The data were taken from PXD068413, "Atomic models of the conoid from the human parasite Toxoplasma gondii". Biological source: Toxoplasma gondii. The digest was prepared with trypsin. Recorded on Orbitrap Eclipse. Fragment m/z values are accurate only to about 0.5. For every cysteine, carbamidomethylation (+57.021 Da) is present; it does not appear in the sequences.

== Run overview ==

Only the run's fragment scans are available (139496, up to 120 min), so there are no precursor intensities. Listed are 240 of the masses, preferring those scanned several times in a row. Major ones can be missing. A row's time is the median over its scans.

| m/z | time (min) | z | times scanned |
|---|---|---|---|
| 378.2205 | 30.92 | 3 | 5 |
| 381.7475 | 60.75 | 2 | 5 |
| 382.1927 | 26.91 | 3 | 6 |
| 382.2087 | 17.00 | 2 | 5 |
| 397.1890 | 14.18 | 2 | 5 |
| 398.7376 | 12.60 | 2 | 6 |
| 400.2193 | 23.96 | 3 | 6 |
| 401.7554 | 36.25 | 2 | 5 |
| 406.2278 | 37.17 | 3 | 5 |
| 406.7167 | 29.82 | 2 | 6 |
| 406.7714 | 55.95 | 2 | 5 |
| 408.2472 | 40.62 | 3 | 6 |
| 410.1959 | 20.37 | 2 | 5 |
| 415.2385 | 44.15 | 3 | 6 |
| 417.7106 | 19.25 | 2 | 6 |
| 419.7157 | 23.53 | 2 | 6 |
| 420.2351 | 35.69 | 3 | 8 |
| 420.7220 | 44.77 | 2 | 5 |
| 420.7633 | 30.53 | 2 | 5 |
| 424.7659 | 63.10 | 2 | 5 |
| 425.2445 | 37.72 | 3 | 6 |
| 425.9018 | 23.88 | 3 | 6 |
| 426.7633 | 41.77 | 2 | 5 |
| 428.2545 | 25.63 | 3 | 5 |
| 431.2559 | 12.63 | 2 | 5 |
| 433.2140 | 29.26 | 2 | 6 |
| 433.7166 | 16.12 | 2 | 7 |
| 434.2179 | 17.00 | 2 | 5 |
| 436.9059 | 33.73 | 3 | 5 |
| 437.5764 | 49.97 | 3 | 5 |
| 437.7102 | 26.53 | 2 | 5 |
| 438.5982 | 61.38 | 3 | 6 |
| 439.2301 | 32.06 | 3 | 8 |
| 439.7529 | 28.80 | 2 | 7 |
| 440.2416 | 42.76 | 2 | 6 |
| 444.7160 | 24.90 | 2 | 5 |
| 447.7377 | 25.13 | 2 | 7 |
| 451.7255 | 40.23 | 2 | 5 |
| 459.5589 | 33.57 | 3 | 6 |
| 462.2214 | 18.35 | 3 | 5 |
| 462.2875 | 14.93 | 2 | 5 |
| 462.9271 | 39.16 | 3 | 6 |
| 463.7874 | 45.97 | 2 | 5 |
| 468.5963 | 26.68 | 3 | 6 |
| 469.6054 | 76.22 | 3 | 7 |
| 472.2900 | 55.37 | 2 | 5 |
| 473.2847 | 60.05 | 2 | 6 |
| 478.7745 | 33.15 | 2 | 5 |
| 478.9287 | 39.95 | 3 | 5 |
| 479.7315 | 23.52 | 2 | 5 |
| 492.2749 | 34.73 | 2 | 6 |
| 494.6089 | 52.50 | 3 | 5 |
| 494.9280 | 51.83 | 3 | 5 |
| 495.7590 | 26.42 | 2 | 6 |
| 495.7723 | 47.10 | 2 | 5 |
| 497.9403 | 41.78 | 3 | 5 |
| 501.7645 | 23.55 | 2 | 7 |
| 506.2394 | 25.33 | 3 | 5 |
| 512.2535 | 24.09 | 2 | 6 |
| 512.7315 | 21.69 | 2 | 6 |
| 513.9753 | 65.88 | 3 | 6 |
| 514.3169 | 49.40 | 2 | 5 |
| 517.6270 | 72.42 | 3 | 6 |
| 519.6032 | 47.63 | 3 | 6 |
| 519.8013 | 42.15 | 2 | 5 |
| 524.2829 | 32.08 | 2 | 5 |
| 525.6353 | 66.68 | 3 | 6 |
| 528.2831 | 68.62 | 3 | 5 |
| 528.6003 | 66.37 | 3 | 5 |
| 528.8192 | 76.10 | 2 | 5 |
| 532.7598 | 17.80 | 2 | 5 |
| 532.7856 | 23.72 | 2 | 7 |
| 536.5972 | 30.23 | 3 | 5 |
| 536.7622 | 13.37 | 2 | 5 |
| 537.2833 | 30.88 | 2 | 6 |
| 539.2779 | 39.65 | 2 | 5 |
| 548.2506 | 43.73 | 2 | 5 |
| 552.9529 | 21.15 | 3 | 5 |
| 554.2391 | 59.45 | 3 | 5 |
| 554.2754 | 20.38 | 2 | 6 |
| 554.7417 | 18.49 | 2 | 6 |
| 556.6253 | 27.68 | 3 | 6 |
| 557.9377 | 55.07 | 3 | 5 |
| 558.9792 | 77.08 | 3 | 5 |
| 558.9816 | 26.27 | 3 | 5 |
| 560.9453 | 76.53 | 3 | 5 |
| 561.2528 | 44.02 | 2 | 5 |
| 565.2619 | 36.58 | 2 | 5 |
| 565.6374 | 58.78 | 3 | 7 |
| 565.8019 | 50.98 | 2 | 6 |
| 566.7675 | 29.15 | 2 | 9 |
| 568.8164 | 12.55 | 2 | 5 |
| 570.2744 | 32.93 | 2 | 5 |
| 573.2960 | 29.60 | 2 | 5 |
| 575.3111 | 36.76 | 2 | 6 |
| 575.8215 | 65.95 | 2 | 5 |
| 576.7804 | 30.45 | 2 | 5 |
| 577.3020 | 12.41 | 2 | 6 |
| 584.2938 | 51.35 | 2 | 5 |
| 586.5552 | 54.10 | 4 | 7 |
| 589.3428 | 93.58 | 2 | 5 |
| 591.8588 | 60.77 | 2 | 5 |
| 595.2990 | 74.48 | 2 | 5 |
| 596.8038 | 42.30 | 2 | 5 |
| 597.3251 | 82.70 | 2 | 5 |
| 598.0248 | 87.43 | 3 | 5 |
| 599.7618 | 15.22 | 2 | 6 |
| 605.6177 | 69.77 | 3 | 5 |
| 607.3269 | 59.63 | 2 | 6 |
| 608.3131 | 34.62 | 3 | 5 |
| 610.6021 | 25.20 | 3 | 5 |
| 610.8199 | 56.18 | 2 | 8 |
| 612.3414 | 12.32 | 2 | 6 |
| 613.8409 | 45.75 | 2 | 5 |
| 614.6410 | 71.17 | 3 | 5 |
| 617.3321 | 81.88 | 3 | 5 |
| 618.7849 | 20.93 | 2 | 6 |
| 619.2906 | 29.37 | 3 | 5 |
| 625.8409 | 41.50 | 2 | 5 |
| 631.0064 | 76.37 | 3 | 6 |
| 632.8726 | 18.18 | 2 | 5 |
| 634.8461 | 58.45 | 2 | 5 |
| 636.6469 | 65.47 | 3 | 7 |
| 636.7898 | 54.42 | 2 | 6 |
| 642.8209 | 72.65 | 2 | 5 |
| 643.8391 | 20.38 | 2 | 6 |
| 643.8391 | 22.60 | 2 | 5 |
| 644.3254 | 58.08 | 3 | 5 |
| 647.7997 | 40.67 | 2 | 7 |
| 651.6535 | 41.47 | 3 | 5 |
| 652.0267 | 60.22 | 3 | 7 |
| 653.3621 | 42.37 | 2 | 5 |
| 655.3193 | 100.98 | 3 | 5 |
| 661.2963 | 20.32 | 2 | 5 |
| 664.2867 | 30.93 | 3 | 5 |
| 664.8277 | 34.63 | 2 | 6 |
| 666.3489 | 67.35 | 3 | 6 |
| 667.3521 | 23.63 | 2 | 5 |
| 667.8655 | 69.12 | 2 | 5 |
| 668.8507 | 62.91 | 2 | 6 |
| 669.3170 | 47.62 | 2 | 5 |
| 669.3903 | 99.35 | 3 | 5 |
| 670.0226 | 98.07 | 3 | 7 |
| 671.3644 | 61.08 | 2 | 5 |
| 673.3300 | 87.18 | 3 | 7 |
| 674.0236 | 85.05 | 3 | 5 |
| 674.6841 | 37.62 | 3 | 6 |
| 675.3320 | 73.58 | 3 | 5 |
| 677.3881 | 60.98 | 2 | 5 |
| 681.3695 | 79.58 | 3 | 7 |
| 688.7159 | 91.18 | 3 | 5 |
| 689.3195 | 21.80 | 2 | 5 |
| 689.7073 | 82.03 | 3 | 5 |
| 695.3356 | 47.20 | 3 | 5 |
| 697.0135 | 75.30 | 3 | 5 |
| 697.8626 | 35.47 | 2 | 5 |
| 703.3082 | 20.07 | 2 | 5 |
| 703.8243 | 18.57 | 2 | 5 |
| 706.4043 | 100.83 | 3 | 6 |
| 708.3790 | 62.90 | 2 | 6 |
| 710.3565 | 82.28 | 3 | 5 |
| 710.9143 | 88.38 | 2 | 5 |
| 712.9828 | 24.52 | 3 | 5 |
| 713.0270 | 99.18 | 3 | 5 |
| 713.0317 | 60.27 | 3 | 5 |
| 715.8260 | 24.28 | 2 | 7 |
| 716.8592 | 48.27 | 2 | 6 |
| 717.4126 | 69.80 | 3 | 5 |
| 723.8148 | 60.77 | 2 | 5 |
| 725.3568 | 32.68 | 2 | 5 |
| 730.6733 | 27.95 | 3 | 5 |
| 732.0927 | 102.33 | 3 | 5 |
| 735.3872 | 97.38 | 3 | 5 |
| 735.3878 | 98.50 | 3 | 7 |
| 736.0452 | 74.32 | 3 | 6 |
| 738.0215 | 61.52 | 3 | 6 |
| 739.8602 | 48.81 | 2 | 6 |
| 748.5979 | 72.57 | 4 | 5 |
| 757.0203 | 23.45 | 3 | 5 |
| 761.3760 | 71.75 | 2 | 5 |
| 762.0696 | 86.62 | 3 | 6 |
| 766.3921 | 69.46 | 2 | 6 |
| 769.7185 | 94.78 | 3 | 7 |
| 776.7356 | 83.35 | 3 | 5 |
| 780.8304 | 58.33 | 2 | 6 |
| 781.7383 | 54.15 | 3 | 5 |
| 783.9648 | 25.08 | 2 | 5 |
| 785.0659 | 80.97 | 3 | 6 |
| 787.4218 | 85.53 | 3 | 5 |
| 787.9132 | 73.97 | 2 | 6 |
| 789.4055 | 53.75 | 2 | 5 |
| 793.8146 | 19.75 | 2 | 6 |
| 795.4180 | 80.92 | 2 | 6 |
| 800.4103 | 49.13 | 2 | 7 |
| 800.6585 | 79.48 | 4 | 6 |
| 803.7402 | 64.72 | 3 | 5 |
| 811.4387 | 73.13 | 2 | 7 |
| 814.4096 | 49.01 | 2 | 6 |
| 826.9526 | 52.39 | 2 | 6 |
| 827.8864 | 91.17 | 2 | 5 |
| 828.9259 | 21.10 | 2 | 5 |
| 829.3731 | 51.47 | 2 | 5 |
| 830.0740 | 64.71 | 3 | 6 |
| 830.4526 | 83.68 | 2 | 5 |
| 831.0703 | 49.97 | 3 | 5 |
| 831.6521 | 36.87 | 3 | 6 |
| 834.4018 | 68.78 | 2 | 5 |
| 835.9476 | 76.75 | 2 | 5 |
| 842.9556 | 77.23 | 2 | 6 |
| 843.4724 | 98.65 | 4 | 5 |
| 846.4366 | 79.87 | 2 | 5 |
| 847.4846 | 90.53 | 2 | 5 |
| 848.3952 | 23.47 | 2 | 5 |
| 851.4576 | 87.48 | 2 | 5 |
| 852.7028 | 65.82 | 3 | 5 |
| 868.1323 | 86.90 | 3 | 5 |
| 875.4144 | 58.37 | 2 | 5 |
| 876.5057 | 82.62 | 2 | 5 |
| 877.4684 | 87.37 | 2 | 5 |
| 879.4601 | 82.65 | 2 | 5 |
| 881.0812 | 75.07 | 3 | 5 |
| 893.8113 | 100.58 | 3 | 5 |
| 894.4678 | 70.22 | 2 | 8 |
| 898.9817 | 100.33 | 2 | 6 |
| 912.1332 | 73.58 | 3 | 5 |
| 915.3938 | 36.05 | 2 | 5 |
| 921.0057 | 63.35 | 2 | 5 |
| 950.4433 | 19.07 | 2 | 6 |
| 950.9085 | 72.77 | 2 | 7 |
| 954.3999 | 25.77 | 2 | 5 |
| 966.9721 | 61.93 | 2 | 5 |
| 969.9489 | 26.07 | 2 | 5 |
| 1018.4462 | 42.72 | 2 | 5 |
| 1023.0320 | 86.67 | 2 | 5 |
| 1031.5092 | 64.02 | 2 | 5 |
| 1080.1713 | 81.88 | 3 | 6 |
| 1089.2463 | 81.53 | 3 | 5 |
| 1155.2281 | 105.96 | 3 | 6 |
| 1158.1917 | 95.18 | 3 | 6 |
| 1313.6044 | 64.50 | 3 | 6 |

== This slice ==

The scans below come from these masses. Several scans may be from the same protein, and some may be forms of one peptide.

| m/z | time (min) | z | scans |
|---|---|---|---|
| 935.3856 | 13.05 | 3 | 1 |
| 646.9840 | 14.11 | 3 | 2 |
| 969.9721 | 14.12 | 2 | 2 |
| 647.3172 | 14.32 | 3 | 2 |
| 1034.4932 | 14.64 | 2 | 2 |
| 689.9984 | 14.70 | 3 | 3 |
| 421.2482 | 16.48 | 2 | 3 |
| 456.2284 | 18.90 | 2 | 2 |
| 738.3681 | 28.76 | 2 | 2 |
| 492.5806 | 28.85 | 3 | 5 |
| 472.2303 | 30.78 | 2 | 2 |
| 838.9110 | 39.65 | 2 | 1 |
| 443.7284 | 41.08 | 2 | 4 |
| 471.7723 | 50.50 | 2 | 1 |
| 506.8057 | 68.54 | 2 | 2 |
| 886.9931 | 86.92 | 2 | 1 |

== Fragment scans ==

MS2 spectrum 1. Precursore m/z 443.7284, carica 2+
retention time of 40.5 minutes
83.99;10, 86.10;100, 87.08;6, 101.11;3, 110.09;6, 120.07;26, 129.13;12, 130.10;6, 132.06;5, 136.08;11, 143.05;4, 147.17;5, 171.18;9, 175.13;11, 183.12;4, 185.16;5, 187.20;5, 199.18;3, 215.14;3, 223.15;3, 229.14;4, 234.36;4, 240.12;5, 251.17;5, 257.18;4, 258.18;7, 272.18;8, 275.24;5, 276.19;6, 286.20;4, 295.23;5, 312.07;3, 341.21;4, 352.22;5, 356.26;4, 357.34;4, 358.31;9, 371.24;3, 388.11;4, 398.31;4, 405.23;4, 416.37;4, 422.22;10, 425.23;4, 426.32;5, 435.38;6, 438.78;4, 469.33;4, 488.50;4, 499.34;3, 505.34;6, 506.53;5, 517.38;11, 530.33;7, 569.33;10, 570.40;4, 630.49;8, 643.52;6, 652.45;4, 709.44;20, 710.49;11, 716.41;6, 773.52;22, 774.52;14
Candidates:
1) IGFFM[Oxidation]QK (prob. 99%)
From: Transmembrane protein (TGRH88_071220, A0A7J6K3S4)
Ions assigned: y1 (147.17), y2 (275.24), y3 (422.22), y4 (569.33), y5 (716.41), y6 (773.52), b2 (171.18), y1-H2O (129.13), y2-H2O (257.18), y2-NH3 (258.18), y3-NH3 (405.23), imm. F (120.07), y4 M+1 (570.40)

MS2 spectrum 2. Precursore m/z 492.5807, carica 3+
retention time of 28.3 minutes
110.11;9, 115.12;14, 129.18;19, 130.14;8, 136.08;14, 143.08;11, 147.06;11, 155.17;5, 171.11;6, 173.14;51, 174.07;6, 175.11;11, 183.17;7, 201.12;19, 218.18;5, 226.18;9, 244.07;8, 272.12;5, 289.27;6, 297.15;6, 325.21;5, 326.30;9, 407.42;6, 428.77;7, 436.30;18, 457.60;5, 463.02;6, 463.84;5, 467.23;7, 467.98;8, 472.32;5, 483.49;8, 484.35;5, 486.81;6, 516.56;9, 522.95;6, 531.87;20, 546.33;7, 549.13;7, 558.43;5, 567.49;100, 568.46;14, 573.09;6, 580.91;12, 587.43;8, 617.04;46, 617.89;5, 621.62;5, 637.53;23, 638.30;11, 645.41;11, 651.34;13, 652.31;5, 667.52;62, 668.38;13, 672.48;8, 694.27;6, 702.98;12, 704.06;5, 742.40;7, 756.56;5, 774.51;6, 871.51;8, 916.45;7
Candidates:
1) AATVAECAEELRR (prob. 99%)
From: Uncharacterized protein (TGME49_286650, S8F8D1)
Ions assigned: y1 (175.11), y7^2+ (467.23), y8^2+ (531.87), y9^2+ (567.49), y10^2+ (617.04), y11^2+ (667.52), y12^2+ (702.98), b2 (143.08), b3 (244.07), b6^2+ (272.12), b8 (774.51), b10^2+ (516.56), b12^2+ (651.34), b3-H2O (226.18), b4-H2O (325.21), a2 (115.12)

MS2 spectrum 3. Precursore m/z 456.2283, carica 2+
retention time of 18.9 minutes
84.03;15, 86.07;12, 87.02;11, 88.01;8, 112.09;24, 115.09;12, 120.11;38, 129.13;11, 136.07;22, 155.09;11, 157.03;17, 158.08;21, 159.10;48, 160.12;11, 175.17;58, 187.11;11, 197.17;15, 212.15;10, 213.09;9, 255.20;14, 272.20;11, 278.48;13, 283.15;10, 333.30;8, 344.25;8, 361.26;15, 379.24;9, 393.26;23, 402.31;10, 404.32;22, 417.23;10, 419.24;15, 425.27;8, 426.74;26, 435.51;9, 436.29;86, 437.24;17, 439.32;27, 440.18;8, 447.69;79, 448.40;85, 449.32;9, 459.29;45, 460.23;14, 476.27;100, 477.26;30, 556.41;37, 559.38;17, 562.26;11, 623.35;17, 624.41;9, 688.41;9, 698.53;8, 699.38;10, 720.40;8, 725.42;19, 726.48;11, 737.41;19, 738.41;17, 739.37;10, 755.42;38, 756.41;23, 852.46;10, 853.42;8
Candidates:
1) RGFDFNR (prob. 99%)
From: Uncharacterized protein (TGME49_286650, S8F8D1)
Ions assigned: y1 (175.17), y3 (436.29), y5 (698.53), y6 (755.42), b3 (361.26), b4 (476.27), b5 (623.35), b6 (737.41), y2-NH3 (272.20), y3-NH3 (419.24), b2-NH3 (197.17), b3-NH3 (344.25), b4-NH3 (459.29), b6-NH3 (720.40), a1 (129.13), a3 (333.30), p-H2O^2+ (447.69), imm. F (120.11), y3 M+1 (437.24), b4-NH3 M+1 (460.23), b4 M+1 (477.26), b5 M+1 (624.41), y6 M+1 (756.41)

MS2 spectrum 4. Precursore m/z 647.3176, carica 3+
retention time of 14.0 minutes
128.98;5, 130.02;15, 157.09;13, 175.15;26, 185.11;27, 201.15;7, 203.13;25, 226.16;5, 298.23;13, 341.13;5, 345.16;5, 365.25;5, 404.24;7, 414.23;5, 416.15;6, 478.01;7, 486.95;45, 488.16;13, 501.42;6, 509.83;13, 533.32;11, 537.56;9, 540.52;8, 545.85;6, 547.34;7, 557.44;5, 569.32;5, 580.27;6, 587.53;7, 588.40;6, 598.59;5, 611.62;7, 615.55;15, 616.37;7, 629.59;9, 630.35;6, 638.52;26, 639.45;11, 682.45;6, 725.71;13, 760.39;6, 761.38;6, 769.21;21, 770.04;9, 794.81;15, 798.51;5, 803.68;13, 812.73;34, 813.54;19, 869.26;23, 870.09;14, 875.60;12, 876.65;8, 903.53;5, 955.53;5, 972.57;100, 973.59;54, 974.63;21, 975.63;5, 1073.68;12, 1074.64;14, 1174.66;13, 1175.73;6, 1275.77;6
Candidates:
1) TTLSSSSTTTPGGNQDTKR selected as M+1 (prob. 99%)
From: Uncharacterized protein (TGME49_286650, S8F8D1)
Ions assigned: y1 (175.15), y3 (404.24), y8 (875.60), y9 (972.57), y9^2+ (486.95), y10 (1073.68), y10^2+ (537.56), y11 (1174.66), y12 (1275.77), y12^2+ (638.52), y14^2+ (725.71), y15^2+ (769.21), y16^2+ (812.73), y17^2+ (869.26), b2 (203.13), y1-H2O (157.09), y4-H2O (501.42), y9-NH3 (955.53), y12-H2O^2+ (629.59), y16-H2O^2+ (803.68), b2-H2O (185.11), b3-H2O (298.23), y8 M+1 (876.65), y9 M+1 (973.59), y11 M+1 (1175.73)

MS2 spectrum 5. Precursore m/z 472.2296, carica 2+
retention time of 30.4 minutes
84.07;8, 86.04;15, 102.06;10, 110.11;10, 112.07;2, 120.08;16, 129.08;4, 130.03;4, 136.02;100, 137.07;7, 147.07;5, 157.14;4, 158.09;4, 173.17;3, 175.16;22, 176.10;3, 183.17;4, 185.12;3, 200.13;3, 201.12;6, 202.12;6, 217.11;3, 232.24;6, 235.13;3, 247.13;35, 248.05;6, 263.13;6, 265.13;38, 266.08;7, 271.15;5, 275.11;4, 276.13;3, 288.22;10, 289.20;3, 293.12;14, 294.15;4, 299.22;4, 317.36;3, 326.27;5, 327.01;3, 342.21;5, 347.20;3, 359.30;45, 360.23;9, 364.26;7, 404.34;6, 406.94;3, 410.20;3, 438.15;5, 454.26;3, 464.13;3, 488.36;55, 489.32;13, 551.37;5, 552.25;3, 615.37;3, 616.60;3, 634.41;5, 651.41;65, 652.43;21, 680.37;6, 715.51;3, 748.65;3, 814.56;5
Candidates:
1) EYYEALR (prob. 99%)
From: Uncharacterized protein (TGME49_286650, S8F8D1)
Ions assigned: y1 (175.16), y2 (288.22), y3 (359.30), y4 (488.36), y5 (651.41), b2 (293.12), y1-H2O (157.14), y1-NH3 (158.09), y3-NH3 (342.21), y5-NH3 (634.41), b2-H2O (275.11), b3-H2O (438.15), a1 (102.06), a2 (265.13), imm. L/I (86.04), imm. Y (136.02), y3 M+1 (360.23), y4 M+1 (489.32), y5 M+1 (652.43)

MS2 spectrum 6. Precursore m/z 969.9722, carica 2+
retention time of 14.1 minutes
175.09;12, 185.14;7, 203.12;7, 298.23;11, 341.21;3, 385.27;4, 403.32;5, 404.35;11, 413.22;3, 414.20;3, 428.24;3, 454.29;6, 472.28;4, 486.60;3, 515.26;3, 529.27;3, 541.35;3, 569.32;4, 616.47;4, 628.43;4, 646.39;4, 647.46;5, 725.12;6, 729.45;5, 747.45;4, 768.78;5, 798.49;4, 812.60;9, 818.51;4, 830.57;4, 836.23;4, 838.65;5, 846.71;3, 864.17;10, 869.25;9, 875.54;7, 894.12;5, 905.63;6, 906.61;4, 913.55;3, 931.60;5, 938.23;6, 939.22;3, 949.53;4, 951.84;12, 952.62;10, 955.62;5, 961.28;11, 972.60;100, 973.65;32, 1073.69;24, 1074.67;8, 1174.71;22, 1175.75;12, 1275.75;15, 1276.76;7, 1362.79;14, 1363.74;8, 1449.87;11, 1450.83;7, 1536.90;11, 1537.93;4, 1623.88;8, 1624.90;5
Candidates:
1) TTLSSSSTTTPGGNQDTKR (prob. 99%)
From: Uncharacterized protein (TGME49_286650, S8F8D1)
Ions assigned: y3 (404.35), y5 (647.46), y7 (818.51), y8 (875.54), y9 (972.60), y10 (1073.69), y11 (1174.71), y12 (1275.75), y13 (1362.79), y14 (1449.87), y15 (1536.90), y16 (1623.88), y16^2+ (812.60), y17^2+ (869.25), b2 (203.12), b4 (403.32), y9-NH3 (955.62), b2-H2O (185.14), b3-H2O (298.23), b4-H2O (385.27), b5-H2O (472.28), b7-H2O (646.39), b8-H2O (747.45), b10-H2O (949.53), y1 or a2 (175.09), p-H2O^2+ (961.28), y9 M+1 (973.65), y10 M+1 (1074.67), y11 M+1 (1175.75), y12 M+1 (1276.76), y13 M+1 (1363.74), y14 M+1 (1450.83), y15 M+1 (1537.93), y16 M+1 (1624.90)

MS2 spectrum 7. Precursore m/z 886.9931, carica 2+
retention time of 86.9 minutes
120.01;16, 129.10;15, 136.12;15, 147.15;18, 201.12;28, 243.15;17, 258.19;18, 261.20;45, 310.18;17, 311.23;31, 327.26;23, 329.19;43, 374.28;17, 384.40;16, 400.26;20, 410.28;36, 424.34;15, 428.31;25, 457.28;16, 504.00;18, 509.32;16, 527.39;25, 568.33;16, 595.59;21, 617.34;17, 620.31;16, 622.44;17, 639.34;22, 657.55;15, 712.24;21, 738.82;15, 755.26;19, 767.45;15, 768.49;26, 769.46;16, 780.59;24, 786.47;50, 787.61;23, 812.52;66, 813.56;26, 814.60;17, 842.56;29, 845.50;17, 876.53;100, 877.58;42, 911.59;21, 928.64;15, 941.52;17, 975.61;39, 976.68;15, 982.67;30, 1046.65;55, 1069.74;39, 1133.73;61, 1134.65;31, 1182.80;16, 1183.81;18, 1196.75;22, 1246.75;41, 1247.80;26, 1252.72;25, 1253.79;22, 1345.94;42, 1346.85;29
Candidates:
1) TVGAVVLSAVPAM[Oxidation]LCLR (prob. 99%)
From: Uncharacterized protein (TGME49_286650, S8F8D1)
Ions assigned: y7 (876.53), y8 (975.61), y9 (1046.65), y10 (1133.73), y11 (1246.75), y12 (1345.94), b2 (201.12), b3 (258.19), b4 (329.19), b5 (428.31), b6 (527.39), b4-H2O (311.23), b5-H2O (410.28), b6-H2O (509.32), b7-H2O (622.44), b9-H2O (780.59), a5 (400.26), y7 M+1 (877.58), y10 M+1 (1134.65), y11 M+1 (1247.80), y12 M+1 (1346.85)

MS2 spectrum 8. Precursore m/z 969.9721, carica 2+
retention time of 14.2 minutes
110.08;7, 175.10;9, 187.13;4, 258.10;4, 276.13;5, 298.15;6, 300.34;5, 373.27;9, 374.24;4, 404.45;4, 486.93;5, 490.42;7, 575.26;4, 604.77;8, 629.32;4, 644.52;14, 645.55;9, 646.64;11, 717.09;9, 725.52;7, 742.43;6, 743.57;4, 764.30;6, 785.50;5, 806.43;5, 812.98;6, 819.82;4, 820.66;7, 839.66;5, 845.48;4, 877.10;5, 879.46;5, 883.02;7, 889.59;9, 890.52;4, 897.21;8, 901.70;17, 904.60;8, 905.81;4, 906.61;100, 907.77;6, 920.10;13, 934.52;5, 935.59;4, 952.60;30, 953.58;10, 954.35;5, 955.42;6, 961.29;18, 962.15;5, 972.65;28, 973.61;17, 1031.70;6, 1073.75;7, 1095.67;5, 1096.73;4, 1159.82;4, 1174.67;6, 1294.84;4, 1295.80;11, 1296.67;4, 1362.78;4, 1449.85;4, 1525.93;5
Same precursor as scan 6 and at about the same time. The peaks in common include that scan's y3, y9, y10, y11, y13 and y14.
Candidates:
1) TTLSSSSTTTPGGNQDTKR (prob. 90%)
From: Uncharacterized protein (TGME49_286650, S8F8D1)
Ions assigned: y3 (404.45), y9 (972.65), y9^2+ (486.93), y10 (1073.75), y11 (1174.67), y13 (1362.78), y14 (1449.85), y14^2+ (725.52), b5 (490.42), b7-H2O (646.64), y1 or a2 (175.10), p-H2O^2+ (961.29), y9 M+1 (973.61)

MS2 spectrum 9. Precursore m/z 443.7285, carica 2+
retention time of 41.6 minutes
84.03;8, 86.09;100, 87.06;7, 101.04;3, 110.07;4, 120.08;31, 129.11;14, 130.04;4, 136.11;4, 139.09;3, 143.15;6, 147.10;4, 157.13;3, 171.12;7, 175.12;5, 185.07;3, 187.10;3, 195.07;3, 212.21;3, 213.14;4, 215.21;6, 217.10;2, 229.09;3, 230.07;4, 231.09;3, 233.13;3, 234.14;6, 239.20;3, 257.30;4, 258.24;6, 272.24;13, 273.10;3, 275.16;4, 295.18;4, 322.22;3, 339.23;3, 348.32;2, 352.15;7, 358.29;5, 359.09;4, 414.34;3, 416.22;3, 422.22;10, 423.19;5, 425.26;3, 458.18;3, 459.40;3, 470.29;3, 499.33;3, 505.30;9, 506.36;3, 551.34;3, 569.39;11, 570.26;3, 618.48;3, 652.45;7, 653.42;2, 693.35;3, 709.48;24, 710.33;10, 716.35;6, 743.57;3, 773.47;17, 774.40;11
The same precursor as scan 1. Shared peaks include scan 1's b2, y1, y2, y3, y4, y5 and y6.
Candidates:
1) IGFFM[Oxidation]QK (prob. 99%)
From: Transmembrane protein (TGRH88_071220, A0A7J6K3S4)
Ions assigned: y1 (147.10), y2 (275.16), y3 (422.22), y4 (569.39), y5 (716.35), y6 (773.47), b2 (171.12), y1-H2O (129.11), a2 (143.15), imm. F (120.08), y4 M+1 (570.26)

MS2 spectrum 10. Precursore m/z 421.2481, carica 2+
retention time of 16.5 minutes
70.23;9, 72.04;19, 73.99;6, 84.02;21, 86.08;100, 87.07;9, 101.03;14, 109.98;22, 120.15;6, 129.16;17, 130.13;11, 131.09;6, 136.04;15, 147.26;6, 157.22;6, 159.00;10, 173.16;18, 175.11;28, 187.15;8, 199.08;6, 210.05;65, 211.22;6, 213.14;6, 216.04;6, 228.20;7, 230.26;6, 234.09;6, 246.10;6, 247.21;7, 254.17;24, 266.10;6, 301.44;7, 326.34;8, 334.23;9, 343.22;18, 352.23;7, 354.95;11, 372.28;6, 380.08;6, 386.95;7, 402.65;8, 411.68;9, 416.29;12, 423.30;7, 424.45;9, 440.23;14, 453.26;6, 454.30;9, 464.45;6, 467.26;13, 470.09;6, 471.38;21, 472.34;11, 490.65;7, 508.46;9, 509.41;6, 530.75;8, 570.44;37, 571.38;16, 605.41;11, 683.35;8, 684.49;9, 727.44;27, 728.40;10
Candidates:
1) ASLVQPAR (prob. 99%)
From: Transmembrane protein (TGRH88_071220, A0A7J6K3S4)
Ions assigned: y1 (175.11), y2 (246.10), y3 (343.22), y4 (471.38), y5 (570.44), y6 (683.35), b2 (159.00), y2-H2O (228.20), y4-NH3 (454.30), b3-H2O (254.17), imm. P (70.23), imm. V (72.04), imm. L/I (86.08), y5 M+1 (571.38)

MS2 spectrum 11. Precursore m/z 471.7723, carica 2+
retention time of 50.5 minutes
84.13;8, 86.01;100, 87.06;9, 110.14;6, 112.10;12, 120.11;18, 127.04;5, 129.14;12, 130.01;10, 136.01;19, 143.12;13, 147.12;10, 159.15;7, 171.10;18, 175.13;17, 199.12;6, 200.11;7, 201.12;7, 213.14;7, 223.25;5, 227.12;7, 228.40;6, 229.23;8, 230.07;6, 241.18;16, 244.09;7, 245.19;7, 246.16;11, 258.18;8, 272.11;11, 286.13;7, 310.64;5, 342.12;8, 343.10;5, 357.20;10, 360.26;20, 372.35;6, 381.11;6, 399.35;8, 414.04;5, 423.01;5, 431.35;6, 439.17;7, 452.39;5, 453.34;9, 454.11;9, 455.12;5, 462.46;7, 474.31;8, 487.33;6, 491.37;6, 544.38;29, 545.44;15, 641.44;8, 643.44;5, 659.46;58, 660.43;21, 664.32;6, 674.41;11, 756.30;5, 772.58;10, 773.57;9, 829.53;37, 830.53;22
Candidates:
1) LGLDALANR (prob. 95%)
From: Transmembrane protein (TGRH88_065630, A0A7J6JW33)
Ions assigned: y1 (175.13), y3 (360.26), y5 (544.38), y6 (659.46), y7 (772.58), y8 (829.53), b2 (171.10), b4 (399.35), y6-H2O (641.44), b5-H2O (452.39), a2 (143.12), y6 M+1 (660.43), y8 M+1 (830.53)

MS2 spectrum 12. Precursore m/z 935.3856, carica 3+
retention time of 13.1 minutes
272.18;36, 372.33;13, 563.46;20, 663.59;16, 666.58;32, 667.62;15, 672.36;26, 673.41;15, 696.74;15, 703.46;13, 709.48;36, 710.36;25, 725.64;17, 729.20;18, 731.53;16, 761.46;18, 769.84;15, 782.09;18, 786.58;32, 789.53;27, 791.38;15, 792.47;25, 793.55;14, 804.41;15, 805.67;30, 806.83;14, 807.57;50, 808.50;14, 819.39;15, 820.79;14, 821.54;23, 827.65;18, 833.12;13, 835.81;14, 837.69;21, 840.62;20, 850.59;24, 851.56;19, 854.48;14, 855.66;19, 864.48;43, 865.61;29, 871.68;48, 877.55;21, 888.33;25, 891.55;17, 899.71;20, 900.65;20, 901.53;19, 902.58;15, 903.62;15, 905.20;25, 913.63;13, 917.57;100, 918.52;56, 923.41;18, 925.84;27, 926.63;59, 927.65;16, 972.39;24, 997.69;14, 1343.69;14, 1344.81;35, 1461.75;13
Candidates:
1) GHGCCSQNAGSSEEPQQQAEGSHYAK (prob. 60%)
From: Transmembrane protein (TGRH88_071220, A0A7J6K3S4), if the peptide is right
Ions assigned: y7 (791.38), y12 (1343.69), y12^2+ (672.36), y16^2+ (888.33), b13^2+ (666.58), b14^2+ (731.53)

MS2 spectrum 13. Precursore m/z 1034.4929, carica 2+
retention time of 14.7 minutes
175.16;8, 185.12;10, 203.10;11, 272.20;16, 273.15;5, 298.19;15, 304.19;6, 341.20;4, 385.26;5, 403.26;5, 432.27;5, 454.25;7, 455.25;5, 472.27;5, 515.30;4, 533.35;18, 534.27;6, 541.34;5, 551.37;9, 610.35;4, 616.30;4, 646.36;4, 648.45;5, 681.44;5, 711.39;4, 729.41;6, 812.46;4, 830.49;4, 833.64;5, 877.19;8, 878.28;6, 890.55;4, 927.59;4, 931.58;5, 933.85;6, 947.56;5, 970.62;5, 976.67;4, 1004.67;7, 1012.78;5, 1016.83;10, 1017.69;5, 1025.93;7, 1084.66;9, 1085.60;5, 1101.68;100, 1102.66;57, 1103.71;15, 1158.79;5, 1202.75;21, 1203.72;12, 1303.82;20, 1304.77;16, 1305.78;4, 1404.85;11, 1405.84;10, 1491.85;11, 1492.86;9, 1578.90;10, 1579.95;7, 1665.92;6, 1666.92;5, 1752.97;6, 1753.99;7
Against scan 6, the neutral mass is about 129.04 Da heavier. Shared peaks include that scan's b2 and b4. Shifted by that mass: that scan's y3 to 533.35 (y4 here), y7 to 947.56 (y8 here), y8 to 1004.67 (y9 here), y9 to 1101.68 (y10 here), y10 to 1202.75 (y11 here).
Candidates:
1) TTLSSSSTTTPGGNQDTKRE (prob. 99%)
From: Uncharacterized protein (TGME49_286650, S8F8D1)
Ions assigned: y2 (304.19), y3 (432.27), y4 (533.35), y5 (648.45), y7 (890.55), y8 (947.56), y9 (1004.67), y10 (1101.68), y10^2+ (551.37), y11 (1202.75), y12 (1303.82), y13 (1404.85), y14 (1491.85), y15 (1578.90), y16 (1665.92), y16^2+ (833.64), y17 (1752.97), y17^2+ (877.19), b2 (203.10), b4 (403.26), y10-NH3 (1084.66), b2-H2O (185.12), b3-H2O (298.19), b4-H2O (385.26), b5-H2O (472.27), b7-H2O (646.36), a2 (175.16), y4 M+1 (534.27), y10-NH3 M+1 (1085.60), y10 M+1 (1102.66), y11 M+1 (1203.72), y12 M+1 (1304.77), y13 M+1 (1405.84), y14 M+1 (1492.86), y15 M+1 (1579.95), y16 M+1 (1666.92), y17 M+1 (1753.99)

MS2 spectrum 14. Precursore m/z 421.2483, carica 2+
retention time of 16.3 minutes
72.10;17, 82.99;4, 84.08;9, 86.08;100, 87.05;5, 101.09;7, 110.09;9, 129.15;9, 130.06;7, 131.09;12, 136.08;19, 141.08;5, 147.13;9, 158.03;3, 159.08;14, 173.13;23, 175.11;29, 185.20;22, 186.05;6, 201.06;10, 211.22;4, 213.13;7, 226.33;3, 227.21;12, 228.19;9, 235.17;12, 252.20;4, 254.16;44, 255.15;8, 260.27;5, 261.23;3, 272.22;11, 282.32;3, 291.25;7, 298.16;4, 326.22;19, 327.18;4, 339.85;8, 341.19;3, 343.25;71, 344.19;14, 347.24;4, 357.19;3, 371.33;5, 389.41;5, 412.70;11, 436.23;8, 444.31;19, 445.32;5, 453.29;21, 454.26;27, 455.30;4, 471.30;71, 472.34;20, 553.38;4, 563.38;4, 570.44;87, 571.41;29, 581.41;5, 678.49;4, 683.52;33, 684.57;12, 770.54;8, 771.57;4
The same precursor as scan 10 and at about the same time. Shared peaks include scan 10's b2, y1, y3, y4, y5 and y6.
Candidates:
1) ASLVQPAR (prob. 99%)
From: Transmembrane protein (TGRH88_071220, A0A7J6K3S4)
Ions assigned: y1 (175.11), y3 (343.25), y4 (471.30), y5 (570.44), y6 (683.52), y7 (770.54), b2 (159.08), b3 (272.22), b4 (371.33), y1-NH3 (158.03), y3-NH3 (326.22), y4-H2O (453.29), y4-NH3 (454.26), y5-NH3 (553.38), b2-H2O (141.08), b3-H2O (254.16), a2 (131.09), imm. V (72.10), imm. L/I (86.08), y4-NH3 M+1 (455.30), y4 M+1 (472.34), y5 M+1 (571.41), y6 M+1 (684.57), y7 M+1 (771.57)

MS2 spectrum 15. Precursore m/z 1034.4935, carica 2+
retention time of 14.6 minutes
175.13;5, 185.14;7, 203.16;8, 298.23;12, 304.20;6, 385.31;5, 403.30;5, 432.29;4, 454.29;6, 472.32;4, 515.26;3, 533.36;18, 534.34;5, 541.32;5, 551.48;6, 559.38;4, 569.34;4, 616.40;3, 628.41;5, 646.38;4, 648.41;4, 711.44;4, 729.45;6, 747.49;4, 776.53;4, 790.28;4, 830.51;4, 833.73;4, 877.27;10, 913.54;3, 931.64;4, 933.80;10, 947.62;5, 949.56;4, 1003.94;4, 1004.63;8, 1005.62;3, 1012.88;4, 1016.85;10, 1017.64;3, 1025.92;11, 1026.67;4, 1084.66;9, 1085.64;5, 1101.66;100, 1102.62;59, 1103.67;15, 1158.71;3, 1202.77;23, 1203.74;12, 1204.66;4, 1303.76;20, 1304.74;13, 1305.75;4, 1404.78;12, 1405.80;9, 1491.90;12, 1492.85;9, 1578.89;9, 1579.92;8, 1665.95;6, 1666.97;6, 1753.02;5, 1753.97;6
Same precursor as scan 13 and at about the same time. Shared peaks include that scan's y12, y13, y14, y15, y16, y16^2+, y17 and y17^2+.
Candidates:
1) TTLSSSSTTTPGGNQDTKRE (prob. 99%)
From: Uncharacterized protein (TGME49_286650, S8F8D1)
Ions assigned: y2 (304.20), y3 (432.29), y4 (533.36), y5 (648.41), y6 (776.53), y8 (947.62), y9 (1004.63), y10 (1101.66), y10^2+ (551.48), y11 (1202.77), y12 (1303.76), y13 (1404.78), y14 (1491.90), y15 (1578.89), y16 (1665.95), y16^2+ (833.73), y17 (1753.02), y17^2+ (877.27), y18^2+ (933.80), b2 (203.16), b4 (403.30), y10-NH3 (1084.66), b2-H2O (185.14), b3-H2O (298.23), b4-H2O (385.31), b5-H2O (472.32), b6-H2O (559.38), b7-H2O (646.38), b8-H2O (747.49), b10-H2O (949.56), a2 (175.13), p-H2O^2+ (1025.92), y4 M+1 (534.34), y9 M+1 (1005.62), y10-NH3 M+1 (1085.64), y10 M+1 (1102.62), y11 M+1 (1203.74), y12 M+1 (1304.74), y13 M+1 (1405.80), y14 M+1 (1492.85), y15 M+1 (1579.92), y16 M+1 (1666.97), y17 M+1 (1753.97)

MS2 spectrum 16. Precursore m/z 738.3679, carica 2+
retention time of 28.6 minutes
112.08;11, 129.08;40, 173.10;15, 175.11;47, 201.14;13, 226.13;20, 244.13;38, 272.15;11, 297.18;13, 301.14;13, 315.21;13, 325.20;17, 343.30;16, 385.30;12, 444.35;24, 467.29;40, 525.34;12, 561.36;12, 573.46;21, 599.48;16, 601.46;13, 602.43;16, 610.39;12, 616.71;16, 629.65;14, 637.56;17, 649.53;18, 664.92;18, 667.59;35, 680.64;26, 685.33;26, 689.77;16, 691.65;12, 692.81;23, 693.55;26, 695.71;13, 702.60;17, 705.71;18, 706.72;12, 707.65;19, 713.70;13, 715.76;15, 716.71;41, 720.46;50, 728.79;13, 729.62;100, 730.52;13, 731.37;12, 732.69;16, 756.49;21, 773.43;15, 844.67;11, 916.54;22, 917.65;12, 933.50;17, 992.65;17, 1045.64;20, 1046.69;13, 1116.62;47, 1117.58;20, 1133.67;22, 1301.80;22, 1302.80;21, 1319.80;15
The same neutral mass as scan 2, at another charge and at about the same time. The peaks in common include scan 2's b3, y1, y7^2+ and y11^2+.
Candidates:
1) AATVAECAEELRR (prob. 99%)
From: Uncharacterized protein (TGME49_286650, S8F8D1)
Ions assigned: y1 (175.11), y3 (444.35), y4 (573.46), y5 (702.60), y6 (773.43), y7 (933.50), y7^2+ (467.29), y9 (1133.67), y11^2+ (667.59), b3 (244.13), b4 (343.30), b12 (1301.80), y7-NH3 (916.54), y8-NH3 (1045.64), y9-NH3 (1116.62), b3-H2O (226.13), b4-H2O (325.20), b6-H2O (525.34), a4 (315.21), b7-H2O or y5-NH3 (685.33), b8-H2O or y6-NH3 (756.49), p-H2O^2+ (729.62), y7-NH3 M+1 (917.65), y8-NH3 M+1 (1046.69), y9-NH3 M+1 (1117.58), b12 M+1 (1302.80)

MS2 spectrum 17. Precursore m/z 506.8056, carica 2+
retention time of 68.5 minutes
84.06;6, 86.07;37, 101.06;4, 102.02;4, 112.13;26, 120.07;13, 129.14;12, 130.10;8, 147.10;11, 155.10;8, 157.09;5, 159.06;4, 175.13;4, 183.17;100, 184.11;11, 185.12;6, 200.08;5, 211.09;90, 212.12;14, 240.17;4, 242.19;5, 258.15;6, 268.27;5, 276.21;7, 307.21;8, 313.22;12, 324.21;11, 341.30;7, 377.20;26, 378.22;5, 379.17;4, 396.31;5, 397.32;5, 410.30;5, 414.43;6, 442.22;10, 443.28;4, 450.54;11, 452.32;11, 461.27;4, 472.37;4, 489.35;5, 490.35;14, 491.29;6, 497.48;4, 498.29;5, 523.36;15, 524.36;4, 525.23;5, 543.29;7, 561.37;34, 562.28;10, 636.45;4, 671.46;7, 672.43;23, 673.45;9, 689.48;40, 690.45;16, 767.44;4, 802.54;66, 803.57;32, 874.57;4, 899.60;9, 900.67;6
Candidates: unidentified

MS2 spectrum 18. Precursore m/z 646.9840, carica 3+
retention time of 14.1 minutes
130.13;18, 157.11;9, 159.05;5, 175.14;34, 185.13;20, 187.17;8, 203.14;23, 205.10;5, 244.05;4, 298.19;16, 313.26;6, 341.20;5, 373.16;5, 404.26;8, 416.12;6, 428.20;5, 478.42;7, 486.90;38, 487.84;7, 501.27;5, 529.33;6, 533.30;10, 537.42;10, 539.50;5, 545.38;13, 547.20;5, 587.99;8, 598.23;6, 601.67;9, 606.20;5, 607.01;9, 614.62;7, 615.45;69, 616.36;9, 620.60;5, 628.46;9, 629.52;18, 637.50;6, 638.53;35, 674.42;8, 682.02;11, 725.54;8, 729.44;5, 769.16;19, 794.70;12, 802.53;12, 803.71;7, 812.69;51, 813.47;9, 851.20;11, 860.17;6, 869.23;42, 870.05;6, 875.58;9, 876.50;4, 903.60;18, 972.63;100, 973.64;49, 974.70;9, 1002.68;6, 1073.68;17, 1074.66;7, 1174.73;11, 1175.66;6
Same neutral mass as scan 6, in a different charge state and at about the same time. Shared peaks include scan 6's b2, y3, y8, y9, y10, y11, y16^2+ and y17^2+.
Candidates:
1) TTLSSSSTTTPGGNQDTKR (prob. 99%)
From: Uncharacterized protein (TGME49_286650, S8F8D1)
Ions assigned: y1 (175.14), y3 (404.26), y8 (875.58), y9 (972.63), y9^2+ (486.90), y10 (1073.68), y10^2+ (537.42), y11 (1174.73), y11^2+ (587.99), y12^2+ (638.53), y13^2+ (682.02), y14^2+ (725.54), y15^2+ (769.16), y16^2+ (812.69), y17^2+ (869.23), b2 (203.14), y17-H2O^2+ (860.17), b2-H2O (185.13), y12-H2O^2+ or y5-H2O (629.52), y8 M+1 (876.50), y9 M+1 (973.64), y10 M+1 (1074.66), y11 M+1 (1175.66)

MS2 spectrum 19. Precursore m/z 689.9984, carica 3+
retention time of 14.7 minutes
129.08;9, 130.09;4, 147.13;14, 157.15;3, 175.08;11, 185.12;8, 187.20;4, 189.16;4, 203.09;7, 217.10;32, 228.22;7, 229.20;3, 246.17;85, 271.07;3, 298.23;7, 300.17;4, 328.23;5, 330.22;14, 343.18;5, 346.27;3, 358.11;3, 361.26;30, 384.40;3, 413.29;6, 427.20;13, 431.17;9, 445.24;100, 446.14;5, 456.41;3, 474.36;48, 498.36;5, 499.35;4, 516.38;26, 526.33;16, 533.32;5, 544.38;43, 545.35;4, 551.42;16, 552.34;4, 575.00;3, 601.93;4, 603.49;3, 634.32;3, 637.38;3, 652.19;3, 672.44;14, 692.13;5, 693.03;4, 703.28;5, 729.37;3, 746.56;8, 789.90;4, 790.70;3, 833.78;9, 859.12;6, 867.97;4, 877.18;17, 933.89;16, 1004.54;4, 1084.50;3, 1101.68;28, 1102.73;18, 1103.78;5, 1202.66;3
Same neutral mass as scan 15, in a different charge state and at about the same time. Shared peaks include that scan's y4, y9, y10, y10^2+, y11, y16^2+, y17^2+ and y18^2+.
Candidates:
1) TTLSSSSTTTPGGNQDTKRE (prob. 99%)
From: Uncharacterized protein (TGME49_286650, S8F8D1)
Ions assigned: y3^2+ (217.10), y4 (533.32), y8^2+ (474.36), y9 (1004.54), y10 (1101.68), y10^2+ (551.42), y11 (1202.66), y11^2+ (601.93), y14^2+ (746.56), y15^2+ (789.90), y16^2+ (833.78), y17^2+ (877.18), y18^2+ (933.89), b2 (203.09), y4-NH3 (516.38), b2-H2O (185.12), b3-H2O (298.23), a2 (175.08), y10 M+1 (1102.73)

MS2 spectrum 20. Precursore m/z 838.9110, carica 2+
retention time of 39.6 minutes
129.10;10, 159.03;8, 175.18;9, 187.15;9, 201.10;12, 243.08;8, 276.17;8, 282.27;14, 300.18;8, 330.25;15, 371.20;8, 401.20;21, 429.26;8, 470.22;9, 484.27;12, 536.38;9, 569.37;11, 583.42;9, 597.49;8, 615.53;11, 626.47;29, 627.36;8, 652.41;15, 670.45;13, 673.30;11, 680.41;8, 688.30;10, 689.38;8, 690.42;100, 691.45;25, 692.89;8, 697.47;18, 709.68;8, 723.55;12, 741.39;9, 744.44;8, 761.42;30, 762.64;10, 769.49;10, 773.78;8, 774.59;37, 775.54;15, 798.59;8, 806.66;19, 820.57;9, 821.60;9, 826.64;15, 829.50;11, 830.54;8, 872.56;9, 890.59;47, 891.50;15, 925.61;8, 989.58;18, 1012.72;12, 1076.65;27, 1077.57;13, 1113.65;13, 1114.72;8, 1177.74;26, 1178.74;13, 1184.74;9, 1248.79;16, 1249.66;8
Candidates:
1) VSLEATSVEAPGGGM[Oxidation]QK (prob. 99%)
From: Anamorsin homolog (TGME49_216900, S8EWZ2)
Ions assigned: y5 (536.38), y7 (690.42), y8 (761.42), y9 (890.59), y10 (989.58), y11 (1076.65), y12 (1177.74), y13 (1248.79), b2 (187.15), b3 (300.18), b4 (429.26), b7 (688.30), y8-NH3 (744.44), y9-H2O (872.56), b3-H2O (282.27), b6-H2O (583.42), b7-H2O (670.45), b8-H2O (769.49), y7 M+1 (691.45), y9 M+1 (891.50), y11 M+1 (1077.57), y12 M+1 (1178.74), y13 M+1 (1249.66)

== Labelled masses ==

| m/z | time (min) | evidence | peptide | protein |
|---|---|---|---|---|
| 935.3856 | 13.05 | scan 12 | GHGCCSQNAGSSEEPQQQAEGSHYAK (uncertain) | Transmembrane protein (A0A7J6K3S4), if the peptide is right |
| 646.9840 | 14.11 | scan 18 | TTLSSSSTTTPGGNQDTKR | Uncharacterized protein (S8F8D1) |
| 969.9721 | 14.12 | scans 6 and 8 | TTLSSSSTTTPGGNQDTKR | Uncharacterized protein (S8F8D1) |
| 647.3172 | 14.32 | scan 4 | TTLSSSSTTTPGGNQDTKR selected as M+1 | Uncharacterized protein (S8F8D1) |
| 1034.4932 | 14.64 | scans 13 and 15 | TTLSSSSTTTPGGNQDTKRE | Uncharacterized protein (S8F8D1) |
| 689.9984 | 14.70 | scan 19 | TTLSSSSTTTPGGNQDTKRE | Uncharacterized protein (S8F8D1) |
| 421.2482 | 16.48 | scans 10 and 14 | ASLVQPAR | Transmembrane protein (A0A7J6K3S4) |
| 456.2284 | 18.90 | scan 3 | RGFDFNR | Uncharacterized protein (S8F8D1) |
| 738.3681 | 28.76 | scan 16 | AATVAECAEELRR | Uncharacterized protein (S8F8D1) |
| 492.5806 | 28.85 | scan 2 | AATVAECAEELRR | Uncharacterized protein (S8F8D1) |
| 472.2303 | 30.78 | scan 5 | EYYEALR | Uncharacterized protein (S8F8D1) |
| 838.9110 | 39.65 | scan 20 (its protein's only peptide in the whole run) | VSLEATSVEAPGGGM[Oxidation]QK | Anamorsin homolog (S8EWZ2) (rests on one peptide) |
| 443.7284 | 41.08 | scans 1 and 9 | IGFFM[Oxidation]QK | Transmembrane protein (A0A7J6K3S4) |
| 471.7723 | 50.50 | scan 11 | LGLDALANR | Transmembrane protein (A0A7J6JW33) |
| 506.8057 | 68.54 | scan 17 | unknown | - |
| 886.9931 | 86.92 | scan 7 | TVGAVVLSAVPAM[Oxidation]LCLR | Uncharacterized protein (S8F8D1) |

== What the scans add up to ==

- Scans 1, 9, 10 and 14: 2 peptides of Transmembrane protein (TGRH88_071220, A0A7J6K3S4). These scans cover residues 2-9 and 48-54 of its 129 residues. Scan 12 may belong here too.
- Scans 2, 3, 4, 5, 6, 7, 8, 13, 15, 16, 18 and 19: 6 peptides of Uncharacterized protein (TGME49_286650, S8F8D1). These scans cover residues 65-81, 122-148 and 166-185 of its 185 residues.